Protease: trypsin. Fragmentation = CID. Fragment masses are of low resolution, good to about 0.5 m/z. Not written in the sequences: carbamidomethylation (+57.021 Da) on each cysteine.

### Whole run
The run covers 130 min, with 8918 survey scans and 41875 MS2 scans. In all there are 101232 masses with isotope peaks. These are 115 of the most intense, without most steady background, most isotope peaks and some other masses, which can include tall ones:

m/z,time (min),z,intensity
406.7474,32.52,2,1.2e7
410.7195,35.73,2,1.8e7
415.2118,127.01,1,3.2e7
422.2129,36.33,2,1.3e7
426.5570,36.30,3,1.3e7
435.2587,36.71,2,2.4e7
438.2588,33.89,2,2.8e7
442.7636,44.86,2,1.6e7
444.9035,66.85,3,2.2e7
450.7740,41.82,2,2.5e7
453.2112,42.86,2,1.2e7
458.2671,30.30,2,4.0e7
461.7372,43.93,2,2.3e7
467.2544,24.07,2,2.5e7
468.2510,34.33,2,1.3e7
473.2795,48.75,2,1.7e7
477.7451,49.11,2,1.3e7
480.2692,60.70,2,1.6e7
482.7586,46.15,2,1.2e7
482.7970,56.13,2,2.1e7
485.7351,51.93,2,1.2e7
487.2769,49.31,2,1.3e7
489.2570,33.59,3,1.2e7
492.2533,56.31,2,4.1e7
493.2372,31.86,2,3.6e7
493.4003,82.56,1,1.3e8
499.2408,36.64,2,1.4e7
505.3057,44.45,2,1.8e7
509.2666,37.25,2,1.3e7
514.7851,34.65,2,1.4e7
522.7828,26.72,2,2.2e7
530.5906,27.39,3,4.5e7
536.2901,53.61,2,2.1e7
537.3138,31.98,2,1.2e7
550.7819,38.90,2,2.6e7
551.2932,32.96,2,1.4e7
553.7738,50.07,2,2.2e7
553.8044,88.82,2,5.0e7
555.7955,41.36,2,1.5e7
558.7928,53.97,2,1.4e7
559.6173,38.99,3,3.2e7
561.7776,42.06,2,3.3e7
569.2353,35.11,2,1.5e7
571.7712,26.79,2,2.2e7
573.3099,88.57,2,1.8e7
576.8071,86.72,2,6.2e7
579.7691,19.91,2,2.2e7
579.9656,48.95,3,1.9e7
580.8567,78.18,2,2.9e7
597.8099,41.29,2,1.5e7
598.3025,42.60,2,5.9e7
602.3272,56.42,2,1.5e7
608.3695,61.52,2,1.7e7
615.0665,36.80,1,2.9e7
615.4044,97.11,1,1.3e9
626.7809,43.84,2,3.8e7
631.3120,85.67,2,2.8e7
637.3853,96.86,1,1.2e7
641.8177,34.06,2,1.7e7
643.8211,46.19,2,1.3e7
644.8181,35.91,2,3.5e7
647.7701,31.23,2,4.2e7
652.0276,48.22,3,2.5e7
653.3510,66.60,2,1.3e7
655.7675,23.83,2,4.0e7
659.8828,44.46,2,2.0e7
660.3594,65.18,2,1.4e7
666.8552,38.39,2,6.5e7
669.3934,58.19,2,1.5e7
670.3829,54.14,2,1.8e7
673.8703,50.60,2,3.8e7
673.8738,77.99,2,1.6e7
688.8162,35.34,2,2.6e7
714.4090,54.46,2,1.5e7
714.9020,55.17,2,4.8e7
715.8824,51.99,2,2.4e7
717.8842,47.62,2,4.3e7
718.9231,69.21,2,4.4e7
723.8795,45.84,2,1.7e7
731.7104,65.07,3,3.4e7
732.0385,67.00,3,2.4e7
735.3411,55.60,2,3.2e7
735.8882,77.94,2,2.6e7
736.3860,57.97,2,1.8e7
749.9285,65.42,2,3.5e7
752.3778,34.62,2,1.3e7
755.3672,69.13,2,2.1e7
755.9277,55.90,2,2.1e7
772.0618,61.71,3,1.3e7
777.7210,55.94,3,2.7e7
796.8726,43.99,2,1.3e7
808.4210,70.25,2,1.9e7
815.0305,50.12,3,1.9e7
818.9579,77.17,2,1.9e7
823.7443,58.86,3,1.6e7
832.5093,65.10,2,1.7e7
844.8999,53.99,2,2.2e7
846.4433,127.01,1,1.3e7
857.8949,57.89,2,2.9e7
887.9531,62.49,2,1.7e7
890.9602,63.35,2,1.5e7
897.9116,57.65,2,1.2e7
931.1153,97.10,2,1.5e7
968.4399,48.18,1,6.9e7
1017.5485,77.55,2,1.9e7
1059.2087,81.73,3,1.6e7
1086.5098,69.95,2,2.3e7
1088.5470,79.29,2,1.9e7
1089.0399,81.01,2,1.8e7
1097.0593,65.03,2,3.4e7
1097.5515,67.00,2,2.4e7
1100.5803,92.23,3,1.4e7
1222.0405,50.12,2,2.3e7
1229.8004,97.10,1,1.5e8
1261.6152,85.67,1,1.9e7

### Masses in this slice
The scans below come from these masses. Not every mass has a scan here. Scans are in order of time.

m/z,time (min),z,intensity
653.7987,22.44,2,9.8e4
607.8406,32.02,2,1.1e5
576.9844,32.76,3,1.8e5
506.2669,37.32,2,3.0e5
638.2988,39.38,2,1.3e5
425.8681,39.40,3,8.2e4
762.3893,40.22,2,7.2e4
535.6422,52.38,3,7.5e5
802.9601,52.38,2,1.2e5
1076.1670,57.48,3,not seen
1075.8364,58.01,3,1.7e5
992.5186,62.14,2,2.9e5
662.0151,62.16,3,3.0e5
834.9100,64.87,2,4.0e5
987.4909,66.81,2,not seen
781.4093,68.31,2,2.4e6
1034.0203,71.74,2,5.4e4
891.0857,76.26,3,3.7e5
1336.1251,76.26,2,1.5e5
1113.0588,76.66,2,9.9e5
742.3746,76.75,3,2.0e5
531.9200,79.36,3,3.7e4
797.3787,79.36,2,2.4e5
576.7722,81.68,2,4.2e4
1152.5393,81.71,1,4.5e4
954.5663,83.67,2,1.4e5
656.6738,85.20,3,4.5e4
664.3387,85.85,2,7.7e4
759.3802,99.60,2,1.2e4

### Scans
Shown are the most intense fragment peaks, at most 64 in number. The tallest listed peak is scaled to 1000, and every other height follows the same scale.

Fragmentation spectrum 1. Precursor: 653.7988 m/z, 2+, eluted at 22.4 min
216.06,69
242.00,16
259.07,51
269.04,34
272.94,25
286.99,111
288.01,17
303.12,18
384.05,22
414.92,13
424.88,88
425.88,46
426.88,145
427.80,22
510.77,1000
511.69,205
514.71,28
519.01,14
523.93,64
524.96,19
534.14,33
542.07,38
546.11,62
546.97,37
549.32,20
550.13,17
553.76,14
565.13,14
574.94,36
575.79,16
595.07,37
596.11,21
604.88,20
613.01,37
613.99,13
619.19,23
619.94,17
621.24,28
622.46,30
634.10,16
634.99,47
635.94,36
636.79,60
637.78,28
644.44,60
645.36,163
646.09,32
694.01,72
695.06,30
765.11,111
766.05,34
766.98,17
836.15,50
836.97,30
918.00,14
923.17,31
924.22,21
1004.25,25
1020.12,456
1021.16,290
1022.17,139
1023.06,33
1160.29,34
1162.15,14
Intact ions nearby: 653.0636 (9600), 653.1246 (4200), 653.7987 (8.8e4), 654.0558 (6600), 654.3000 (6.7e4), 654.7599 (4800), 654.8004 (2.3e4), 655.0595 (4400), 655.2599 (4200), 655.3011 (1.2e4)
Candidate: TGGAPSAACCAGVK [0.99]
Peak labels: 534.14 y5, 694.01 y6 +C, 765.11 y7 +A, 836.15 y8 +A, 923.17 y9 +S, 1020.12 y10 +P, 510.77 y10++, 546.11 y11++ +A, 216.06 b3 +TGG, 286.99 b4 +A, 384.05 b5 +P, 542.07 b7 +SA, 613.01 b8 +A, 1004.25 b11 +CCA, 1160.29 b13 +GV, 269.04 b4-H2O, 523.93 b7-H2O, 595.07 b8-H2O, 259.07 a4, 524.96 b7-H2O iso1, 613.99 b8 iso1, 695.06 y6 iso1, 766.05 y7 iso1, 836.97 y8 iso1, 924.22 y9 iso1, 1021.16 y10 iso1

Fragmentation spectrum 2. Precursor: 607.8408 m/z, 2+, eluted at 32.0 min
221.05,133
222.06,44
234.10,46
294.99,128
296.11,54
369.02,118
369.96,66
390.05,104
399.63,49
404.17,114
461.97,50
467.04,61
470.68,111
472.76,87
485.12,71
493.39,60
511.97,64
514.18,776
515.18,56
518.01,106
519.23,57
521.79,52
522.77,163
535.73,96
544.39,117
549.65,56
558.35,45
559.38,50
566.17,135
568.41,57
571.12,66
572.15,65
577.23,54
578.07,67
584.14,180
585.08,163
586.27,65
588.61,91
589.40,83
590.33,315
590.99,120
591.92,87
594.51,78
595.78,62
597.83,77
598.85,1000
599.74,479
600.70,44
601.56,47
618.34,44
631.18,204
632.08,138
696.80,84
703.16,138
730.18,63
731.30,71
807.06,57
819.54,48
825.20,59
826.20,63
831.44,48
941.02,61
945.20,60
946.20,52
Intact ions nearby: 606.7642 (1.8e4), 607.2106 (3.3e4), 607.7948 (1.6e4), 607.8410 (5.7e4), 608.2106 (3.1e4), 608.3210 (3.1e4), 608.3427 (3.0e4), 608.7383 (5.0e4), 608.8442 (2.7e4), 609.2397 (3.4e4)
Candidate: VAVNTVIQNEK [0.99]
Peak labels: 390.05 y3 +NEK, 518.01 y4 +Q, 631.18 y5 +I, 730.18 y6 +V, 831.44 y7 +T, 522.77 y9++ +VN, 485.12 b5, 584.14 b6 +V, 825.20 b8 +IQ, 467.04 b5-H2O, 566.17 b6-H2O, 598.85 p-H2O++

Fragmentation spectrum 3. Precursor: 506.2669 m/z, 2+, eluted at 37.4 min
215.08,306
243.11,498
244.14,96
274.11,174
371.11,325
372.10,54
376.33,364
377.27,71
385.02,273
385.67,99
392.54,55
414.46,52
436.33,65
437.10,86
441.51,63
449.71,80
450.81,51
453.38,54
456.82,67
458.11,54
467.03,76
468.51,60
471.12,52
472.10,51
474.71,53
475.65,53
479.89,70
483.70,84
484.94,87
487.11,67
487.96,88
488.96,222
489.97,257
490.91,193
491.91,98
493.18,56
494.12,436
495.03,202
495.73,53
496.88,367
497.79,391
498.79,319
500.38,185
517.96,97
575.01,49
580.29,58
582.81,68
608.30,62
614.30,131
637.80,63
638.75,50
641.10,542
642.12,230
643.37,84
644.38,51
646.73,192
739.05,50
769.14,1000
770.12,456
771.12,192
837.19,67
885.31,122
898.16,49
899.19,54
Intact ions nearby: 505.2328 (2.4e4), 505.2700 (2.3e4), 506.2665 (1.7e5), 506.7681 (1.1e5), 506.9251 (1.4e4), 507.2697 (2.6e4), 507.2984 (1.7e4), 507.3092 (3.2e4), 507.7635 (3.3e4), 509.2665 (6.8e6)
Candidate: IEQFGYVR [0.99]
Peak labels: 274.11 y2 +VR, 437.10 y3 +Y, 494.12 y4 +G, 641.10 y5 +F, 769.14 y6 +Q, 385.02 y6++, 449.71 y7++ +E, 243.11 b2 +IE, 371.11 b3 +Q, 517.96 b4 +F, 837.19 b7 +GYV, 215.08 a2, 496.88 p-H2O++, 372.10 b3 iso1, 642.12 y5 iso1, 770.12 y6 iso1

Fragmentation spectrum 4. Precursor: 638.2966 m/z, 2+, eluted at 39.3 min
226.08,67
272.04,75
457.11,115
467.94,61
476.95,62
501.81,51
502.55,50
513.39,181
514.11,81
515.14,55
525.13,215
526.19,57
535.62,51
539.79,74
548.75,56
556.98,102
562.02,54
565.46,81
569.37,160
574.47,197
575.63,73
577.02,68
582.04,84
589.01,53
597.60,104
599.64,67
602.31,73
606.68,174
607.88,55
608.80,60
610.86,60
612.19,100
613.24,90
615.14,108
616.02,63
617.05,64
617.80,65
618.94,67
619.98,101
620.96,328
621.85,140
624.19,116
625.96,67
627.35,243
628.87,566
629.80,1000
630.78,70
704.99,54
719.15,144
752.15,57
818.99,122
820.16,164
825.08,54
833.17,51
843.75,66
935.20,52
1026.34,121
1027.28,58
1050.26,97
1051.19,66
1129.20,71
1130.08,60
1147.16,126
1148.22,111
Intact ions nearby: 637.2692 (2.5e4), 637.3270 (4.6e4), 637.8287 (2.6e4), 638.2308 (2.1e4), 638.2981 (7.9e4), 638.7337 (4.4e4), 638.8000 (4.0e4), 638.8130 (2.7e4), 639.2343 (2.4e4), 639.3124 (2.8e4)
Candidate: KPDTDFDFYK [0.85]; anything else [0.15]
Peak labels: 457.11 y3 +FYK, 719.15 y5 +FD, 935.20 y7 +TD, 1050.26 y8 +D, 1147.16 y9 +P, 226.08 b2 +KP, 556.98 b5 +DTD, 818.99 b7 +FD, 628.87 p-H2O++, 1051.19 y8 iso1, 1148.22 y9 iso1

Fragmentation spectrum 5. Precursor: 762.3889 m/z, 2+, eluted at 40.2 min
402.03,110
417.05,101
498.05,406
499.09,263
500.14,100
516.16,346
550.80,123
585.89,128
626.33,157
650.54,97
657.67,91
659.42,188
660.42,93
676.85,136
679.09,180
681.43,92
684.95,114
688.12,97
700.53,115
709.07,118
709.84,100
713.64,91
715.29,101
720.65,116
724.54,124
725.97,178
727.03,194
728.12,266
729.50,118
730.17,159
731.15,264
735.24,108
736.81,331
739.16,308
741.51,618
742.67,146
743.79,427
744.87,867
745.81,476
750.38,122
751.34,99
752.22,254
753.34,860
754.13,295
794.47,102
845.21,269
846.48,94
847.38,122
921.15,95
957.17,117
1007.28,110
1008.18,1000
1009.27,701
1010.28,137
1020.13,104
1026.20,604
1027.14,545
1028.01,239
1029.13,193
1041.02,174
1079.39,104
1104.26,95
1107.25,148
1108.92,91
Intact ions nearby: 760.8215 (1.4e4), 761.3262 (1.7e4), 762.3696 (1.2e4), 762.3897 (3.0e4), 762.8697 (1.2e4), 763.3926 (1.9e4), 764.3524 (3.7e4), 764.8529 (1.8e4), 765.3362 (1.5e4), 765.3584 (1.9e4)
Candidate: SNNTVYN(+0.98)ATAAGIVK [0.50]; anything else [0.50]
Peak labels: 659.42 y7, 730.17 y8 +A, 845.21 y9 +N(+0.98), 1008.18 y10 +Y, 1107.25 y11 +V, 417.05 b4, 516.16 b5 +V, 679.09 b6 +Y, 498.05 b5-H2O, 753.34 p-H2O++, 660.42 y7 iso1, 1009.27 y10 iso1

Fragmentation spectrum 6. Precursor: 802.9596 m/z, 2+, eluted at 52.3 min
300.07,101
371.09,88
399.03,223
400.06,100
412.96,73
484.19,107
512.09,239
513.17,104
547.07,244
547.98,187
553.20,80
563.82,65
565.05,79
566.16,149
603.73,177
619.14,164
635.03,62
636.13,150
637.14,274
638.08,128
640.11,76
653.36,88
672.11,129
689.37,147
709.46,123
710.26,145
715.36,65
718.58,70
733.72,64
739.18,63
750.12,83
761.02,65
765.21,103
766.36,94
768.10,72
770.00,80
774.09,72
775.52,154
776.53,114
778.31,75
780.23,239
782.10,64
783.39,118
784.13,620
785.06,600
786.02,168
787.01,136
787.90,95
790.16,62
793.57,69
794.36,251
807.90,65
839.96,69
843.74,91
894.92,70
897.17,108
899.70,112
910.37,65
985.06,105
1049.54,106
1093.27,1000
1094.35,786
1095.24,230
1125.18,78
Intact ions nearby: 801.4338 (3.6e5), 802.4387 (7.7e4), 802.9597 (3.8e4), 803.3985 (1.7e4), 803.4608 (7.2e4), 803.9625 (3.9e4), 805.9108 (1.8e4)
Candidate: ADLVIPVGTVSGIHAR [0.99]
Peak labels: 553.20 y5, 640.11 y6 +S, 739.18 y7 +V, 897.17 y9 +GT, 1093.27 y11 +PV, 547.07 y11++, 603.73 y12++ +I, 653.36 y13++ +V, 300.07 b3 +ADL, 399.03 b4 +V, 512.09 b5 +I, 765.21 b8 +PVG, 371.09 a4, 484.19 a5, 513.17 b5 iso1, 1094.35 y11 iso1

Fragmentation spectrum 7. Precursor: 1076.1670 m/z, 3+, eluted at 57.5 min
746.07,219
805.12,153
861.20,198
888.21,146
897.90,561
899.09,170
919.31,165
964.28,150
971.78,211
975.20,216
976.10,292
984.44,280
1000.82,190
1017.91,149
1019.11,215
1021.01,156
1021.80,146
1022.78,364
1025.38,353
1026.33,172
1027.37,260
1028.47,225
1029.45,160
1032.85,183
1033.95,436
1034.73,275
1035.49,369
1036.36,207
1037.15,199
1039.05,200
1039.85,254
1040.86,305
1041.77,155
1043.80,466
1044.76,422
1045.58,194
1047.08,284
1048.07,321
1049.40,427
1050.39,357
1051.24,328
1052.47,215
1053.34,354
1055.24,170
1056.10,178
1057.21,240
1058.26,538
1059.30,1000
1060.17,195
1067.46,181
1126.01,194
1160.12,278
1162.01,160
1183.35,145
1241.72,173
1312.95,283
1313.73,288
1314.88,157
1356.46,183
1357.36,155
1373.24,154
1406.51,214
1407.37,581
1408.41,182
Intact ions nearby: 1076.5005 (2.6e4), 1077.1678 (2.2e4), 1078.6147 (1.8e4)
Candidate: NEAVTSPNQDGHINN(+0.98)YVLVLADDPDSDNAK [0.30]; NEAVTSPNQDGHIN(+0.98)NYVLVLADDPDSDNAK [0.25]; NEAVTSPN(+0.98)QDGHINNYVLVLADDPDSDNAK [0.10]; N(+0.98)EAVTSPNQDGHINNYVLVLADDPDSDNAK [0.05]; anything else [0.30]
Localization is not certain.
Peak labels for the leading candidate: 746.07 y7, 861.20 y8 +D, 976.10 y9 +D, 1047.08 y10 +A, 1160.12 y11 +L, 1057.21 y19++, 1312.95 y24++, 1356.46 y25++ +S, 1407.37 y26++ +T, 1056.10 b10, 984.44 b18++, 1033.95 b19++ +V, 1126.01 b21++ +LA, 1183.35 b22++ +D

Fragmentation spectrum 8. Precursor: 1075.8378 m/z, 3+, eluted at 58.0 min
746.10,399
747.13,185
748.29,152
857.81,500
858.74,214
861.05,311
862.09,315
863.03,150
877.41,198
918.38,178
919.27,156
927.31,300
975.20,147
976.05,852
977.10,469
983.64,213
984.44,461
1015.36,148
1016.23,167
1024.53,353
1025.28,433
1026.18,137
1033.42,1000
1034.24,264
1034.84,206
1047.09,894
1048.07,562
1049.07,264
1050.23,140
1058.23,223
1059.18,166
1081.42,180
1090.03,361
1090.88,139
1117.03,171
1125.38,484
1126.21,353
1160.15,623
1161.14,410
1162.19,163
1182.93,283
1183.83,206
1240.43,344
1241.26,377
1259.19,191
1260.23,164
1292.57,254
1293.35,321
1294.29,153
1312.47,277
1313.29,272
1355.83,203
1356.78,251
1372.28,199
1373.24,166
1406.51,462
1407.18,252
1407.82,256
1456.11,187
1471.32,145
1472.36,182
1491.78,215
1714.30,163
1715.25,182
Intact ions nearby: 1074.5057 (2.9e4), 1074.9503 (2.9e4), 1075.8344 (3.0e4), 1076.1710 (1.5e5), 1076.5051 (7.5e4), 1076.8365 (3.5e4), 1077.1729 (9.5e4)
Candidate: NEAVTSPNQDGHINNYVLVLADDPDSDNAK [0.90]
Peak labels: 746.10 y7, 861.05 y8 +D, 976.05 y9 +D, 1047.09 y10 +A, 1160.15 y11 +L, 1259.19 y12 +V, 1372.28 y13 +L, 1471.32 y14 +V, 1312.47 y24++, 1355.83 y25++ +S, 1406.51 y26++ +T, 1456.11 y27++ +V, 1491.78 y28++ +A, 927.31 b17++, 984.44 b18++ +L, 1033.42 b19++ +V, 1090.03 b20++ +L, 1125.38 b21++ +A, 1182.93 b22++ +D, 1240.43 b23++ +D, 918.38 b17-H2O++, 747.13 y7 iso1, 977.10 y9 iso1, 1048.07 y10 iso1, 1161.14 y11 iso1, 1260.23 y12 iso1, 1373.24 y13 iso1

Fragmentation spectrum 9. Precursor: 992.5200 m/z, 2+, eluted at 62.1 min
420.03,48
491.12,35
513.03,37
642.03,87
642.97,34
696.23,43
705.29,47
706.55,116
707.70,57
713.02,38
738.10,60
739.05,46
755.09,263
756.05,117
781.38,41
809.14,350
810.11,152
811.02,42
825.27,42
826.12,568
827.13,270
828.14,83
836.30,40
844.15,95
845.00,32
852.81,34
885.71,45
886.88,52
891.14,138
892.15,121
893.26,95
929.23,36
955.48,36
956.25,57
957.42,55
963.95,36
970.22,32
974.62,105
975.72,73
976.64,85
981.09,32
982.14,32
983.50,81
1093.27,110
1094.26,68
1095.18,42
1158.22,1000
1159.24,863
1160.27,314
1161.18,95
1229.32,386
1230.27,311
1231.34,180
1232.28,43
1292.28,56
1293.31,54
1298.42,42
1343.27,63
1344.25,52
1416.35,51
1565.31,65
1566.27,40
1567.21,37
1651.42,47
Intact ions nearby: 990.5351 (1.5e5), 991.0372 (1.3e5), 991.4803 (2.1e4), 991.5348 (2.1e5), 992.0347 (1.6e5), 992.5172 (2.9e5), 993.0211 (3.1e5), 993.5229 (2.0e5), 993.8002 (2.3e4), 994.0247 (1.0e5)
Candidate: NVVEAEIAPGLGETLASGTR [0.99]
Peak labels: 420.03 y4, 491.12 y5 +A, 891.14 y9, 1158.22 y12 +PGL, 1229.32 y13 +A, 836.30 y17++, 885.71 y18++ +V, 513.03 b5, 642.03 b6 +E, 755.09 b7 +I, 826.12 b8 +A, 1093.27 b11 +PGL, 738.10 b7-NH3, 809.14 b8-NH3, 983.50 p-H2O++, 642.97 b6 iso1, 756.05 b7 iso1, 810.11 b8-NH3 iso1, 827.13 b8 iso1, 1094.26 b11 iso1, 1159.24 y12 iso1, 1230.27 y13 iso1

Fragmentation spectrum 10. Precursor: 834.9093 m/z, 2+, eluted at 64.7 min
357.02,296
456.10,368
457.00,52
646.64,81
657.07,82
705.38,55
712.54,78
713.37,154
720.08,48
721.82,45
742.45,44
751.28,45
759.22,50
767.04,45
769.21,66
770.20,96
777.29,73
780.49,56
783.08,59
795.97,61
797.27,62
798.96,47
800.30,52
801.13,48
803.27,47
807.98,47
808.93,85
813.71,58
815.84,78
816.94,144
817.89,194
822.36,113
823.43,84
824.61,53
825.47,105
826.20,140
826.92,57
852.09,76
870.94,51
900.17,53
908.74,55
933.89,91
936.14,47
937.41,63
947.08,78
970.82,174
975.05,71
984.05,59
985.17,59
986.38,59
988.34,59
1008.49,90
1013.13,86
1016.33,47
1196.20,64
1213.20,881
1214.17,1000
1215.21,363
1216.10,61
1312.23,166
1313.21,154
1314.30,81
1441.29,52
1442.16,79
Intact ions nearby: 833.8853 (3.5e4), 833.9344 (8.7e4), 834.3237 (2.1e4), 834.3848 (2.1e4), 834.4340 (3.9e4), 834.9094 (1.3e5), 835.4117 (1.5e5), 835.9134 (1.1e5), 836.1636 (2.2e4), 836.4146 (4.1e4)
Candidate: unknown

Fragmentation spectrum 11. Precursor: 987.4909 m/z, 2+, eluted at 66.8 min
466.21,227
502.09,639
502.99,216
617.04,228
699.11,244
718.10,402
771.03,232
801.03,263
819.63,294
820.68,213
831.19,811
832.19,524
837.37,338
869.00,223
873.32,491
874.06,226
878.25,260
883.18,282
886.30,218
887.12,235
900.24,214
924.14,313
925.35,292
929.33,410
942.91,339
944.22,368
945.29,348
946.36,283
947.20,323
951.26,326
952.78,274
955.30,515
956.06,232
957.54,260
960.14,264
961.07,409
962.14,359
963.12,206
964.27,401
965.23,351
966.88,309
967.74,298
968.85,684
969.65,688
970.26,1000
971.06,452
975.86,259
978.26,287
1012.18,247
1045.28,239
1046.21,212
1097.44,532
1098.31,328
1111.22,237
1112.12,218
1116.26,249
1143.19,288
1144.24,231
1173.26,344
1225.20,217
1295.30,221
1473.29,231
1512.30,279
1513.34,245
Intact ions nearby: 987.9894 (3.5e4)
Candidate: AM(+15.99)QDPEIQTILTDPVMR [0.99]
Peak labels: 502.09 y4, 617.04 y5 +D, 718.10 y6 +T, 831.19 y7 +L, 944.22 y8 +I, 1045.28 y9 +T, 1173.26 y10 +Q, 878.25 y15++, 801.03 b7, 929.33 b8 +Q, 1143.19 b10 +TI, 1012.18 b9-H2O, 978.26 p-H2O++, 502.99 y4 iso1, 832.19 y7 iso1, 1144.24 b10 iso1

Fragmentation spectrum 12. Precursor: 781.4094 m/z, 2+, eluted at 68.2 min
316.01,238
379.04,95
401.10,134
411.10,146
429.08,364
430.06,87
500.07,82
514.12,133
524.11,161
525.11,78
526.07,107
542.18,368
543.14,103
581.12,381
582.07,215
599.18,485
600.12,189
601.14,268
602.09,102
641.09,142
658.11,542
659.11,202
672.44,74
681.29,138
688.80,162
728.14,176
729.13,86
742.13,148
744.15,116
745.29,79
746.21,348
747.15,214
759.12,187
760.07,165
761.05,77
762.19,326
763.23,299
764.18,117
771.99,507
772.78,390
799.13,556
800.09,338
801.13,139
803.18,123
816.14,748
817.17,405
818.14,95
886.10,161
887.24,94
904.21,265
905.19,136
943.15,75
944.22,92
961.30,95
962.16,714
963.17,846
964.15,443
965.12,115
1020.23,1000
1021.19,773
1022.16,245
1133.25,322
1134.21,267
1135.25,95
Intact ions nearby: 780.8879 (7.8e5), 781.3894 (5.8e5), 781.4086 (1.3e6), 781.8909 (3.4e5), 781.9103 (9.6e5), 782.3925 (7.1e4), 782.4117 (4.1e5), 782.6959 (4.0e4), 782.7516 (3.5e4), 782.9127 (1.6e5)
Candidate: SLDIIGFGTGPDLEK [0.99]
Peak labels: 601.14 y5, 658.11 y6 +G, 759.12 y7 +T, 816.14 y8 +G, 963.17 y9 +F, 1020.23 y10 +G, 1133.25 y11 +I, 681.29 y13++ +DI, 316.01 b3 +SLD, 429.08 b4 +I, 542.18 b5 +I, 599.18 b6 +G, 746.21 b7 +F, 803.18 b8 +G, 904.21 b9 +T, 961.30 b10 +G, 641.09 y6-NH3, 742.13 y7-NH3, 672.44 y13-H2O++, 411.10 b4-H2O, 524.11 b5-H2O, 581.12 b6-H2O, 728.14 b7-H2O, 943.15 b10-H2O, 401.10 a4, 514.12 a5, 771.99 p-H2O++, 430.06 b4 iso1, 543.14 b5 iso1, 600.12 b6 iso1, 602.09 y5 iso1, 659.11 y6 iso1, 729.13 b7-H2O iso1, 747.15 b7 iso1, 817.17 y8 iso1, 905.19 b9 iso1, 964.15 y9 iso1, 1021.19 y10 iso1, 1134.21 y11 iso1

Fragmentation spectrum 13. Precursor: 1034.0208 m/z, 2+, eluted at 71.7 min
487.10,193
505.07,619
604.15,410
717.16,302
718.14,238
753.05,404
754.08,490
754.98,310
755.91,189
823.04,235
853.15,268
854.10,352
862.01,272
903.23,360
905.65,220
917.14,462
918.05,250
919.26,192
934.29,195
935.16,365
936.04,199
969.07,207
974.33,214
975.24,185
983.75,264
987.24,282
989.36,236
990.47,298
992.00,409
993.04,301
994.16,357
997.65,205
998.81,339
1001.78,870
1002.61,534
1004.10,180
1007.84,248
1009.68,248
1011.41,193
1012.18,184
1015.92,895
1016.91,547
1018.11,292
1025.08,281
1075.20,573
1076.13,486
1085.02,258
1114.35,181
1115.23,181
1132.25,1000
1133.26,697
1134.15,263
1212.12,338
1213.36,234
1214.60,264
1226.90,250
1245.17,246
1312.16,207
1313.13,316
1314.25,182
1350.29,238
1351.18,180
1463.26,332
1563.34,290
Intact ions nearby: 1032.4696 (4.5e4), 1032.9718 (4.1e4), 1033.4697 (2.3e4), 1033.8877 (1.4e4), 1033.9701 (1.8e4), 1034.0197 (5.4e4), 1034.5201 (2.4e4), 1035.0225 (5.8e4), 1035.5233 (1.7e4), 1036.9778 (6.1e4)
Candidate: ATLYLEMLGGDGEIVETQK [0.99]
Peak labels: 505.07 y4, 604.15 y5 +V, 717.16 y6 +I, 903.23 y8 +GE, 1075.20 y10 +GD, 1132.25 y11 +G, 1245.17 y12 +L, 753.05 y14++ +EM, 935.16 b8, 1350.29 b13, 1463.26 b14 +I, 487.10 y4-H2O, 1114.35 y11-H2O, 917.14 b8-H2O, 974.33 b9-H2O, 1025.08 p-H2O++, 918.05 b8-H2O iso1, 936.04 b8 iso1, 1076.13 y10 iso1, 1133.26 y11 iso1, 1351.18 b13 iso1

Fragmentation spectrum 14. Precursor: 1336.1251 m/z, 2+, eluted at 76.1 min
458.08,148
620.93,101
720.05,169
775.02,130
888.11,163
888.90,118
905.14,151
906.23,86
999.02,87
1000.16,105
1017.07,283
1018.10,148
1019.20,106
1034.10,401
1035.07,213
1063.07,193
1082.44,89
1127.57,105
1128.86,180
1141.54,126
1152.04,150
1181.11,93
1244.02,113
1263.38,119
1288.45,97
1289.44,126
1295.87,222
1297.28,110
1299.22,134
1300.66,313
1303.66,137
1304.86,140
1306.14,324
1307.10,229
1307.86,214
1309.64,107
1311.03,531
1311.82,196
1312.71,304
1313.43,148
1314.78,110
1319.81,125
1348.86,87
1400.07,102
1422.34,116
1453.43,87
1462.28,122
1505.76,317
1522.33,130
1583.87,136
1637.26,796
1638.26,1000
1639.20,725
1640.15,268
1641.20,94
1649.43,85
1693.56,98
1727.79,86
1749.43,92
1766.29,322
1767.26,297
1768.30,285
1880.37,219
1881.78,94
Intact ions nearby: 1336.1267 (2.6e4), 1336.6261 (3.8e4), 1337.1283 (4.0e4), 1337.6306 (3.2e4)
Candidate: GDQTNFEIEPSFGVEASELYPDVK [0.90]
Peak labels: 1638.26 y15, 1880.37 y17 +IE, 1348.86 b12-NH3, 1639.20 y15 iso1

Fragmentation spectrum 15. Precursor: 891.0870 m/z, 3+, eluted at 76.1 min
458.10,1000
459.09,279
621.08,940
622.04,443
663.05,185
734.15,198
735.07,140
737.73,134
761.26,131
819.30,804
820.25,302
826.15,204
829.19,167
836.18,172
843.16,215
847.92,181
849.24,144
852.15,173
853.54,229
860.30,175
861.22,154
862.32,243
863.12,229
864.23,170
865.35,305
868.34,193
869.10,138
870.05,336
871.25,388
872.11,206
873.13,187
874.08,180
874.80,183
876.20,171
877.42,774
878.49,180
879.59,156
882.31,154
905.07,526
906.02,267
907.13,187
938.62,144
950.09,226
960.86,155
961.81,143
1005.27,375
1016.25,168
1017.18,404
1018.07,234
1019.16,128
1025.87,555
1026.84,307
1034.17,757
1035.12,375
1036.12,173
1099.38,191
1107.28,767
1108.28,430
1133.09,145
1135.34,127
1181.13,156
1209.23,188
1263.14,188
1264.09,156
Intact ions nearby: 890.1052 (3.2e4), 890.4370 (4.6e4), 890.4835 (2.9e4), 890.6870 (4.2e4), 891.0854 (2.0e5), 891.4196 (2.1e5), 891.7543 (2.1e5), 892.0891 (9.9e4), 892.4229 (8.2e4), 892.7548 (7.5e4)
Candidate: GDQTNFEIEPSFGVEASELYPDVK [0.90]
Peak labels: 458.10 y4, 621.08 y5 +Y, 734.15 y6 +L, 950.09 y8 +SE, 819.30 y15++, 1005.27 y18++ +EIE, 1135.34 y20++ +NF, 663.05 b6, 1034.17 b9 +EIE, 761.26 b14++, 1025.87 b19++, 1107.28 b20++ +Y, 1263.14 b23++ +PDV, 1016.25 b9-H2O, 905.07 b8 or b17++, 459.09 y4 iso1, 622.04 y5 iso1, 1035.12 b9 iso1

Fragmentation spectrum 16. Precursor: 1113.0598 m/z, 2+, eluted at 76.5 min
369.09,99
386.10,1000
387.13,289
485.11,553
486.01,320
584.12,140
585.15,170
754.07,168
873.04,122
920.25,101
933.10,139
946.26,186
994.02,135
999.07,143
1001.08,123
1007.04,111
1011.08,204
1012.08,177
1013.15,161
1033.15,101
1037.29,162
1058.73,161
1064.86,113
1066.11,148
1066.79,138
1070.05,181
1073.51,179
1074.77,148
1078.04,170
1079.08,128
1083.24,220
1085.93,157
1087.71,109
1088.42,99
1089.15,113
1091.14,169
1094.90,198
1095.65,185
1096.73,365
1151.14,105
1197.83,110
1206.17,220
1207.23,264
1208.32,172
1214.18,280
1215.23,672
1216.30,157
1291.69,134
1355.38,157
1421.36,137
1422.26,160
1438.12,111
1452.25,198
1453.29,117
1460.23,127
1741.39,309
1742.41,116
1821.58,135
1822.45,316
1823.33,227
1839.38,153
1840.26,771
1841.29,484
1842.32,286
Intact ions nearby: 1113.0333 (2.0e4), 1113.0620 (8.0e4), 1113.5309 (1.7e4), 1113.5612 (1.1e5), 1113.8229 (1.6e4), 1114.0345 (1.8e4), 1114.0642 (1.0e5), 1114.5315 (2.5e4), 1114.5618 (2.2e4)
Candidate: LTASFDGIDVSSYDGLVVPGGR [0.90]
Peak labels: 386.10 y4, 485.11 y5 +V, 584.12 y6 +V, 920.25 b9, 369.09 y4-NH3, 1088.42 b11-H2O, 387.13 y4 iso1

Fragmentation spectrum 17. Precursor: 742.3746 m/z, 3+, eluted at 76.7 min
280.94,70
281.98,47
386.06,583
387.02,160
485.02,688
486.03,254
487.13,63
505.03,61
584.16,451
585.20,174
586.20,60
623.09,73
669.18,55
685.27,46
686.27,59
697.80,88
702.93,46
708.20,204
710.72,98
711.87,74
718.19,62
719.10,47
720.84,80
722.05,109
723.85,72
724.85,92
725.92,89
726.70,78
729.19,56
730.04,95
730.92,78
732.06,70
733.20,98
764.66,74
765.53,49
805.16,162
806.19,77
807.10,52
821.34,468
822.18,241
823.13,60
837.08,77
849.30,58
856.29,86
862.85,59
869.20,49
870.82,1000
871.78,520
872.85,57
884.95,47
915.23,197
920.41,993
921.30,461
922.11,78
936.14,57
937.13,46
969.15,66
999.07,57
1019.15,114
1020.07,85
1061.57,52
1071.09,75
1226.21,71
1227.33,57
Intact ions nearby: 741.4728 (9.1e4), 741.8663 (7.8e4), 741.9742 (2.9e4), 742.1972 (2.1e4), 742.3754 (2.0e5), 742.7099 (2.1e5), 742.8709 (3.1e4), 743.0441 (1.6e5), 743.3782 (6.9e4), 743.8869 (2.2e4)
The same neutral mass as scan 16, at another charge and at about the same time. Shared peaks include that scan's y4, y5 and y6.
Candidate: LTASFDGIDVSSYDGLVVPGGR [0.90]
Peak labels: 386.06 y4, 485.02 y5 +V, 584.16 y6 +V, 869.20 y9 +DGL, 710.72 y14++, 805.16 b8, 1019.15 b10 +DV, 764.66 b15++, 821.34 b16++ +L, 870.82 b17++ +V, 920.41 b18++ or b9, 387.02 y4 iso1, 486.03 y5 iso1, 585.20 y6 iso1, 806.19 b8 iso1, 1020.07 b10 iso1

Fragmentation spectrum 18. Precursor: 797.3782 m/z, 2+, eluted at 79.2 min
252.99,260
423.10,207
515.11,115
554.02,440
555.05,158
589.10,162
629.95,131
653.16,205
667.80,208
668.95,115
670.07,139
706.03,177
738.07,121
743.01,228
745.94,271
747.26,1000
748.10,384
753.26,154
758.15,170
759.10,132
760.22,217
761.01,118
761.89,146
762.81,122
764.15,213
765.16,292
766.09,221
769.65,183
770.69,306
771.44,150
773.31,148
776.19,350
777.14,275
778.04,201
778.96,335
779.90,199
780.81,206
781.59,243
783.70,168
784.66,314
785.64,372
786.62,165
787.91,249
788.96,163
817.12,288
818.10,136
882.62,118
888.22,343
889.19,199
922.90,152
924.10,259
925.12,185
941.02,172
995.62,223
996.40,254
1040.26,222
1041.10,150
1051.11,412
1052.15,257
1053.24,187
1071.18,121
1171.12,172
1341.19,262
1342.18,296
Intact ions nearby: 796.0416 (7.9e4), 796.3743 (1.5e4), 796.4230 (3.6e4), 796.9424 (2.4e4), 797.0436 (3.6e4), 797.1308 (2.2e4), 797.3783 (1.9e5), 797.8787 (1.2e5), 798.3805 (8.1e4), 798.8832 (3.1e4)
Candidate: AWGDIYADLDDLAR [0.90]
Peak labels: 589.10 y5, 817.12 y7 +DL, 888.22 y8 +A, 1051.11 y9 +Y, 761.89 y13++, 706.03 b6, 515.11 a5, 818.10 y7 iso1, 889.19 y8 iso1, 1052.15 y9 iso1

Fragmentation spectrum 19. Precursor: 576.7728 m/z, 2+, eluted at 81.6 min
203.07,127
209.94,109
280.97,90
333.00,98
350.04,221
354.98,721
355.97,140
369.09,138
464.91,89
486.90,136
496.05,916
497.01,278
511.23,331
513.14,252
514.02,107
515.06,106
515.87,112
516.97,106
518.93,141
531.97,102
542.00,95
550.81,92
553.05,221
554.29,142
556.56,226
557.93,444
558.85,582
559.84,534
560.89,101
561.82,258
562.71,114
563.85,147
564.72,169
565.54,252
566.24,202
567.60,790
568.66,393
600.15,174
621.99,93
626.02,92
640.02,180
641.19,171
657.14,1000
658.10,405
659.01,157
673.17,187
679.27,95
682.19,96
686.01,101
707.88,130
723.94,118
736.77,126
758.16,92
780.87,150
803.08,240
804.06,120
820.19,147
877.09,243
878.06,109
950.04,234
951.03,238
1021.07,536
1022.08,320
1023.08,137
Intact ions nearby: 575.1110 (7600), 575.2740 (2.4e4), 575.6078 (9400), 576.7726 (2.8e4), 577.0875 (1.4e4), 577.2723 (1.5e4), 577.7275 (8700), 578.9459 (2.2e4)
Candidate: GAFGYGSYFAL [0.99]
Peak labels: 203.07 y2 +AL, 350.04 y3 +F, 513.14 y4 +Y, 600.15 y5 +S, 657.14 y6 +G, 820.19 y7 +Y, 877.09 y8 +G, 333.00 b4, 496.05 b5 +Y, 553.05 b6 +G, 640.02 b7 +S, 803.08 b8 +Y, 621.99 b7-H2O, 567.60 p-H2O++, 497.01 b5 iso1, 514.02 y4 iso1, 658.10 y6 iso1, 804.06 b8 iso1, 878.06 y8 iso1

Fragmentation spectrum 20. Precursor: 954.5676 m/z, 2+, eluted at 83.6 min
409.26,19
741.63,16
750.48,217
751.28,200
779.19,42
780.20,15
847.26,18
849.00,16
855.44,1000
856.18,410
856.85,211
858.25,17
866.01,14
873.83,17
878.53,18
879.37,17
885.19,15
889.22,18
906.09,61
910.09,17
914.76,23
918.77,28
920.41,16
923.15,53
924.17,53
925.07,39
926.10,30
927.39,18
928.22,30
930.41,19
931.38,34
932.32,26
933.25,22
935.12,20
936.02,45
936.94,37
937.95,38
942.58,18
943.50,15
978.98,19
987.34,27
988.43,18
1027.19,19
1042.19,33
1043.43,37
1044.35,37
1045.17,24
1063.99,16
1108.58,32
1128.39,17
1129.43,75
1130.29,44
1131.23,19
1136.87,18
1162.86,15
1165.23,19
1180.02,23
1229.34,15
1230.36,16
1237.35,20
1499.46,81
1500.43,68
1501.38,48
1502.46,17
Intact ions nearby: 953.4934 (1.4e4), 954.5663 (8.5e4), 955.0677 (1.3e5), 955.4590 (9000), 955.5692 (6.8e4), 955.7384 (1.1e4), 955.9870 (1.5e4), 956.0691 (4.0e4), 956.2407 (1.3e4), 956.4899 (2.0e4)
Candidate: VVPLPSSVSPIIAASVMLK [0.60]; anything else [0.40]
Peak labels: 1042.19 y10, 1129.43 y11 +S, 1499.46 y15, 750.48 y15++, 855.44 y17++ +PL, 779.19 b8, 928.22 y9-NH3, 780.20 b8 iso1, 1130.29 y11 iso1, 1500.43 y15 iso1

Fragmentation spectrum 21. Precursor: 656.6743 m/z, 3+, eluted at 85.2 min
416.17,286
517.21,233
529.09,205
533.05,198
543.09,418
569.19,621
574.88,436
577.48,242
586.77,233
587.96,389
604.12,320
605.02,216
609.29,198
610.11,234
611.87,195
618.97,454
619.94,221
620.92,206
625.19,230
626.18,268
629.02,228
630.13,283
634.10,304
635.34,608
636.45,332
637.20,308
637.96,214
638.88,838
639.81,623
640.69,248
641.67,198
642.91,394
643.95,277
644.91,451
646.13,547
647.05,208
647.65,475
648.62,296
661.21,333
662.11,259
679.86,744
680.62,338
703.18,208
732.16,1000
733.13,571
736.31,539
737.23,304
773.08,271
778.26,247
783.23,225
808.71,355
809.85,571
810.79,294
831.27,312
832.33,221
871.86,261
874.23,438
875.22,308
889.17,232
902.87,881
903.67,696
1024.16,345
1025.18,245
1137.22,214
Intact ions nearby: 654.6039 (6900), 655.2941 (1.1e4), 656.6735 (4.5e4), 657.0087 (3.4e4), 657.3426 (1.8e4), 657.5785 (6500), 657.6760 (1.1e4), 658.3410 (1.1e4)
Candidate: YGEM(+15.99)IWDLLVAGFRPGK [0.99]
Peak labels: 604.12 y5, 661.21 y6 +G, 732.16 y7 +A, 831.27 y8 +V, 416.17 y8++, 529.09 y10++ +LL, 586.77 y11++ +D, 679.86 y12++ +W, 736.31 y13++ +I, 809.85 y14++ +M(+15.99), 874.23 y15++ +E, 902.87 y16++ +G, 610.11 b5, 1024.16 b8 +WDL, 1137.22 b9 +L, 569.19 b9++, 618.97 b10++ +V, 733.13 y7 iso1, 1025.18 b8 iso1

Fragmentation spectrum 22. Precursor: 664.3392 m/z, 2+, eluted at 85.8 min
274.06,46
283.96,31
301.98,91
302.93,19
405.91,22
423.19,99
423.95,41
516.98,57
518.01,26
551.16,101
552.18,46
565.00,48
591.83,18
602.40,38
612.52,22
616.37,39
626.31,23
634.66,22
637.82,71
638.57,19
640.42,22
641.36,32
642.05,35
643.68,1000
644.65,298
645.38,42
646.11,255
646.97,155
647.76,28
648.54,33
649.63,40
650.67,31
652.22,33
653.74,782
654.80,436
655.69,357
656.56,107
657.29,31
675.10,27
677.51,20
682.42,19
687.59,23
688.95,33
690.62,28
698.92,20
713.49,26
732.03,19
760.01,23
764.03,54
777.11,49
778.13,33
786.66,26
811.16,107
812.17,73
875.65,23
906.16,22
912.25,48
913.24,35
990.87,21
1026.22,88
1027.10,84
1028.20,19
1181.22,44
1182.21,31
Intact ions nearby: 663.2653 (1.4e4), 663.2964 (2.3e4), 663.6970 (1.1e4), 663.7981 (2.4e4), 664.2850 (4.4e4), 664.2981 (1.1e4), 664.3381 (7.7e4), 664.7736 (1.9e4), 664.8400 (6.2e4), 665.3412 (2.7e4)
Candidate: DWNTFLQYLK [0.50]; DWNTFIQYLK [0.50]
The I/L forms fit the peaks equally well.
Peak labels for the leading candidate: 423.19 y3 +YLK, 551.16 y4 +Q, 811.16 y6 +FL, 912.25 y7 +T, 1026.22 y8 +N, 301.98 b2 +DW, 516.98 b4 +NT, 777.11 b6 +FL, 1181.22 b9 +QYL, 283.96 b2-H2O, 646.11 b5-H2O, 760.01 b6-NH3, 518.01 b4 iso1, 552.18 y4 iso1, 913.24 y7 iso1, 1182.21 b9 iso1

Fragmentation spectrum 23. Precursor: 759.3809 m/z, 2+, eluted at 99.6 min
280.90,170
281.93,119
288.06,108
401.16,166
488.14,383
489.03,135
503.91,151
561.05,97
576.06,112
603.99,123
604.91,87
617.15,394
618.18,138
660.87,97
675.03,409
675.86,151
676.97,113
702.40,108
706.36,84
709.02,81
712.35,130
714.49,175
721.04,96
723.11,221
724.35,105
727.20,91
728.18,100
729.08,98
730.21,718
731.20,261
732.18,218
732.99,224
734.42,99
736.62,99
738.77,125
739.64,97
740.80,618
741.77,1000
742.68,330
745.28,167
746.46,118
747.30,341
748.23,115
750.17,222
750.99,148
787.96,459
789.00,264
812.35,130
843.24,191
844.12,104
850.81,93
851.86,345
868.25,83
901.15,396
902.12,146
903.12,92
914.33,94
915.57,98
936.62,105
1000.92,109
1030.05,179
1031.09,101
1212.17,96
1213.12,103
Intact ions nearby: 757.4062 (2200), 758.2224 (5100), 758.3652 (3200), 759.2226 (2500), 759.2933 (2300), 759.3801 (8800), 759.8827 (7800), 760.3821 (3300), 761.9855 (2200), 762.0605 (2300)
Candidate: (+42.01)-MDEDAAIIESILR [0.99]
Peak labels: 288.06 y2 +LR, 401.16 y3 +I, 488.14 y4 +S, 617.15 y5 +E, 730.21 y6 +I, 843.24 y7 +I, 914.33 y8 +A, 603.99 b5, 675.03 b6 +A, 787.96 b7 +I, 901.15 b8 +I, 576.06 a5, 750.17 p-H2O++, 489.03 y4 iso1, 618.18 y5 iso1, 675.86 b6 iso1, 731.20 y6 iso1, 789.00 b7 iso1, 844.12 y7 iso1, 902.12 b8 iso1

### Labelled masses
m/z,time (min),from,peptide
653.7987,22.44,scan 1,TGGAPSAACCAGVK
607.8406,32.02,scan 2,VAVNTVIQNEK
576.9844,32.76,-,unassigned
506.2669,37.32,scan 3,IEQFGYVR
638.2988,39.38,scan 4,KPDTDFDFYK
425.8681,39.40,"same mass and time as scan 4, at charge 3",KPDTDFDFYK
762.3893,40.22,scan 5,SNNTVYN(+0.98)ATAAGIVK (uncertain)
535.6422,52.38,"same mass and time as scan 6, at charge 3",ADLVIPVGTVSGIHAR
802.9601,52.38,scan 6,ADLVIPVGTVSGIHAR
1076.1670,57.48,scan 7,NEAVTSPNQDGHINN(+0.98)YVLVLADDPDSDNAK (only a guess)
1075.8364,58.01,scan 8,NEAVTSPNQDGHINNYVLVLADDPDSDNAK
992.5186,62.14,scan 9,NVVEAEIAPGLGETLASGTR
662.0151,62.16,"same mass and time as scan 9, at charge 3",NVVEAEIAPGLGETLASGTR
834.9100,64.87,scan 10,unassigned
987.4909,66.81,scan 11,AM(+15.99)QDPEIQTILTDPVMR
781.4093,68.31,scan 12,SLDIIGFGTGPDLEK
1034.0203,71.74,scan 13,ATLYLEMLGGDGEIVETQK
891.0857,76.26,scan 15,GDQTNFEIEPSFGVEASELYPDVK
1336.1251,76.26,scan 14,GDQTNFEIEPSFGVEASELYPDVK
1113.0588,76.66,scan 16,LTASFDGIDVSSYDGLVVPGGR
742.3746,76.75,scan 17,LTASFDGIDVSSYDGLVVPGGR
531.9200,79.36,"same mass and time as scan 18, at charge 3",AWGDIYADLDDLAR
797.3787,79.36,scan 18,AWGDIYADLDDLAR
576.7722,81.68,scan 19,GAFGYGSYFAL
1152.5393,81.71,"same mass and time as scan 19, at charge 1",GAFGYGSYFAL
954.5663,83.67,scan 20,VVPLPSSVSPIIAASVMLK (uncertain)
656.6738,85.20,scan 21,YGEM(+15.99)IWDLLVAGFRPGK
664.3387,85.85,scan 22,DWNTFLQYLK (I or L uncertain)
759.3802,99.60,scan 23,(+42.01)-MDEDAAIIESILR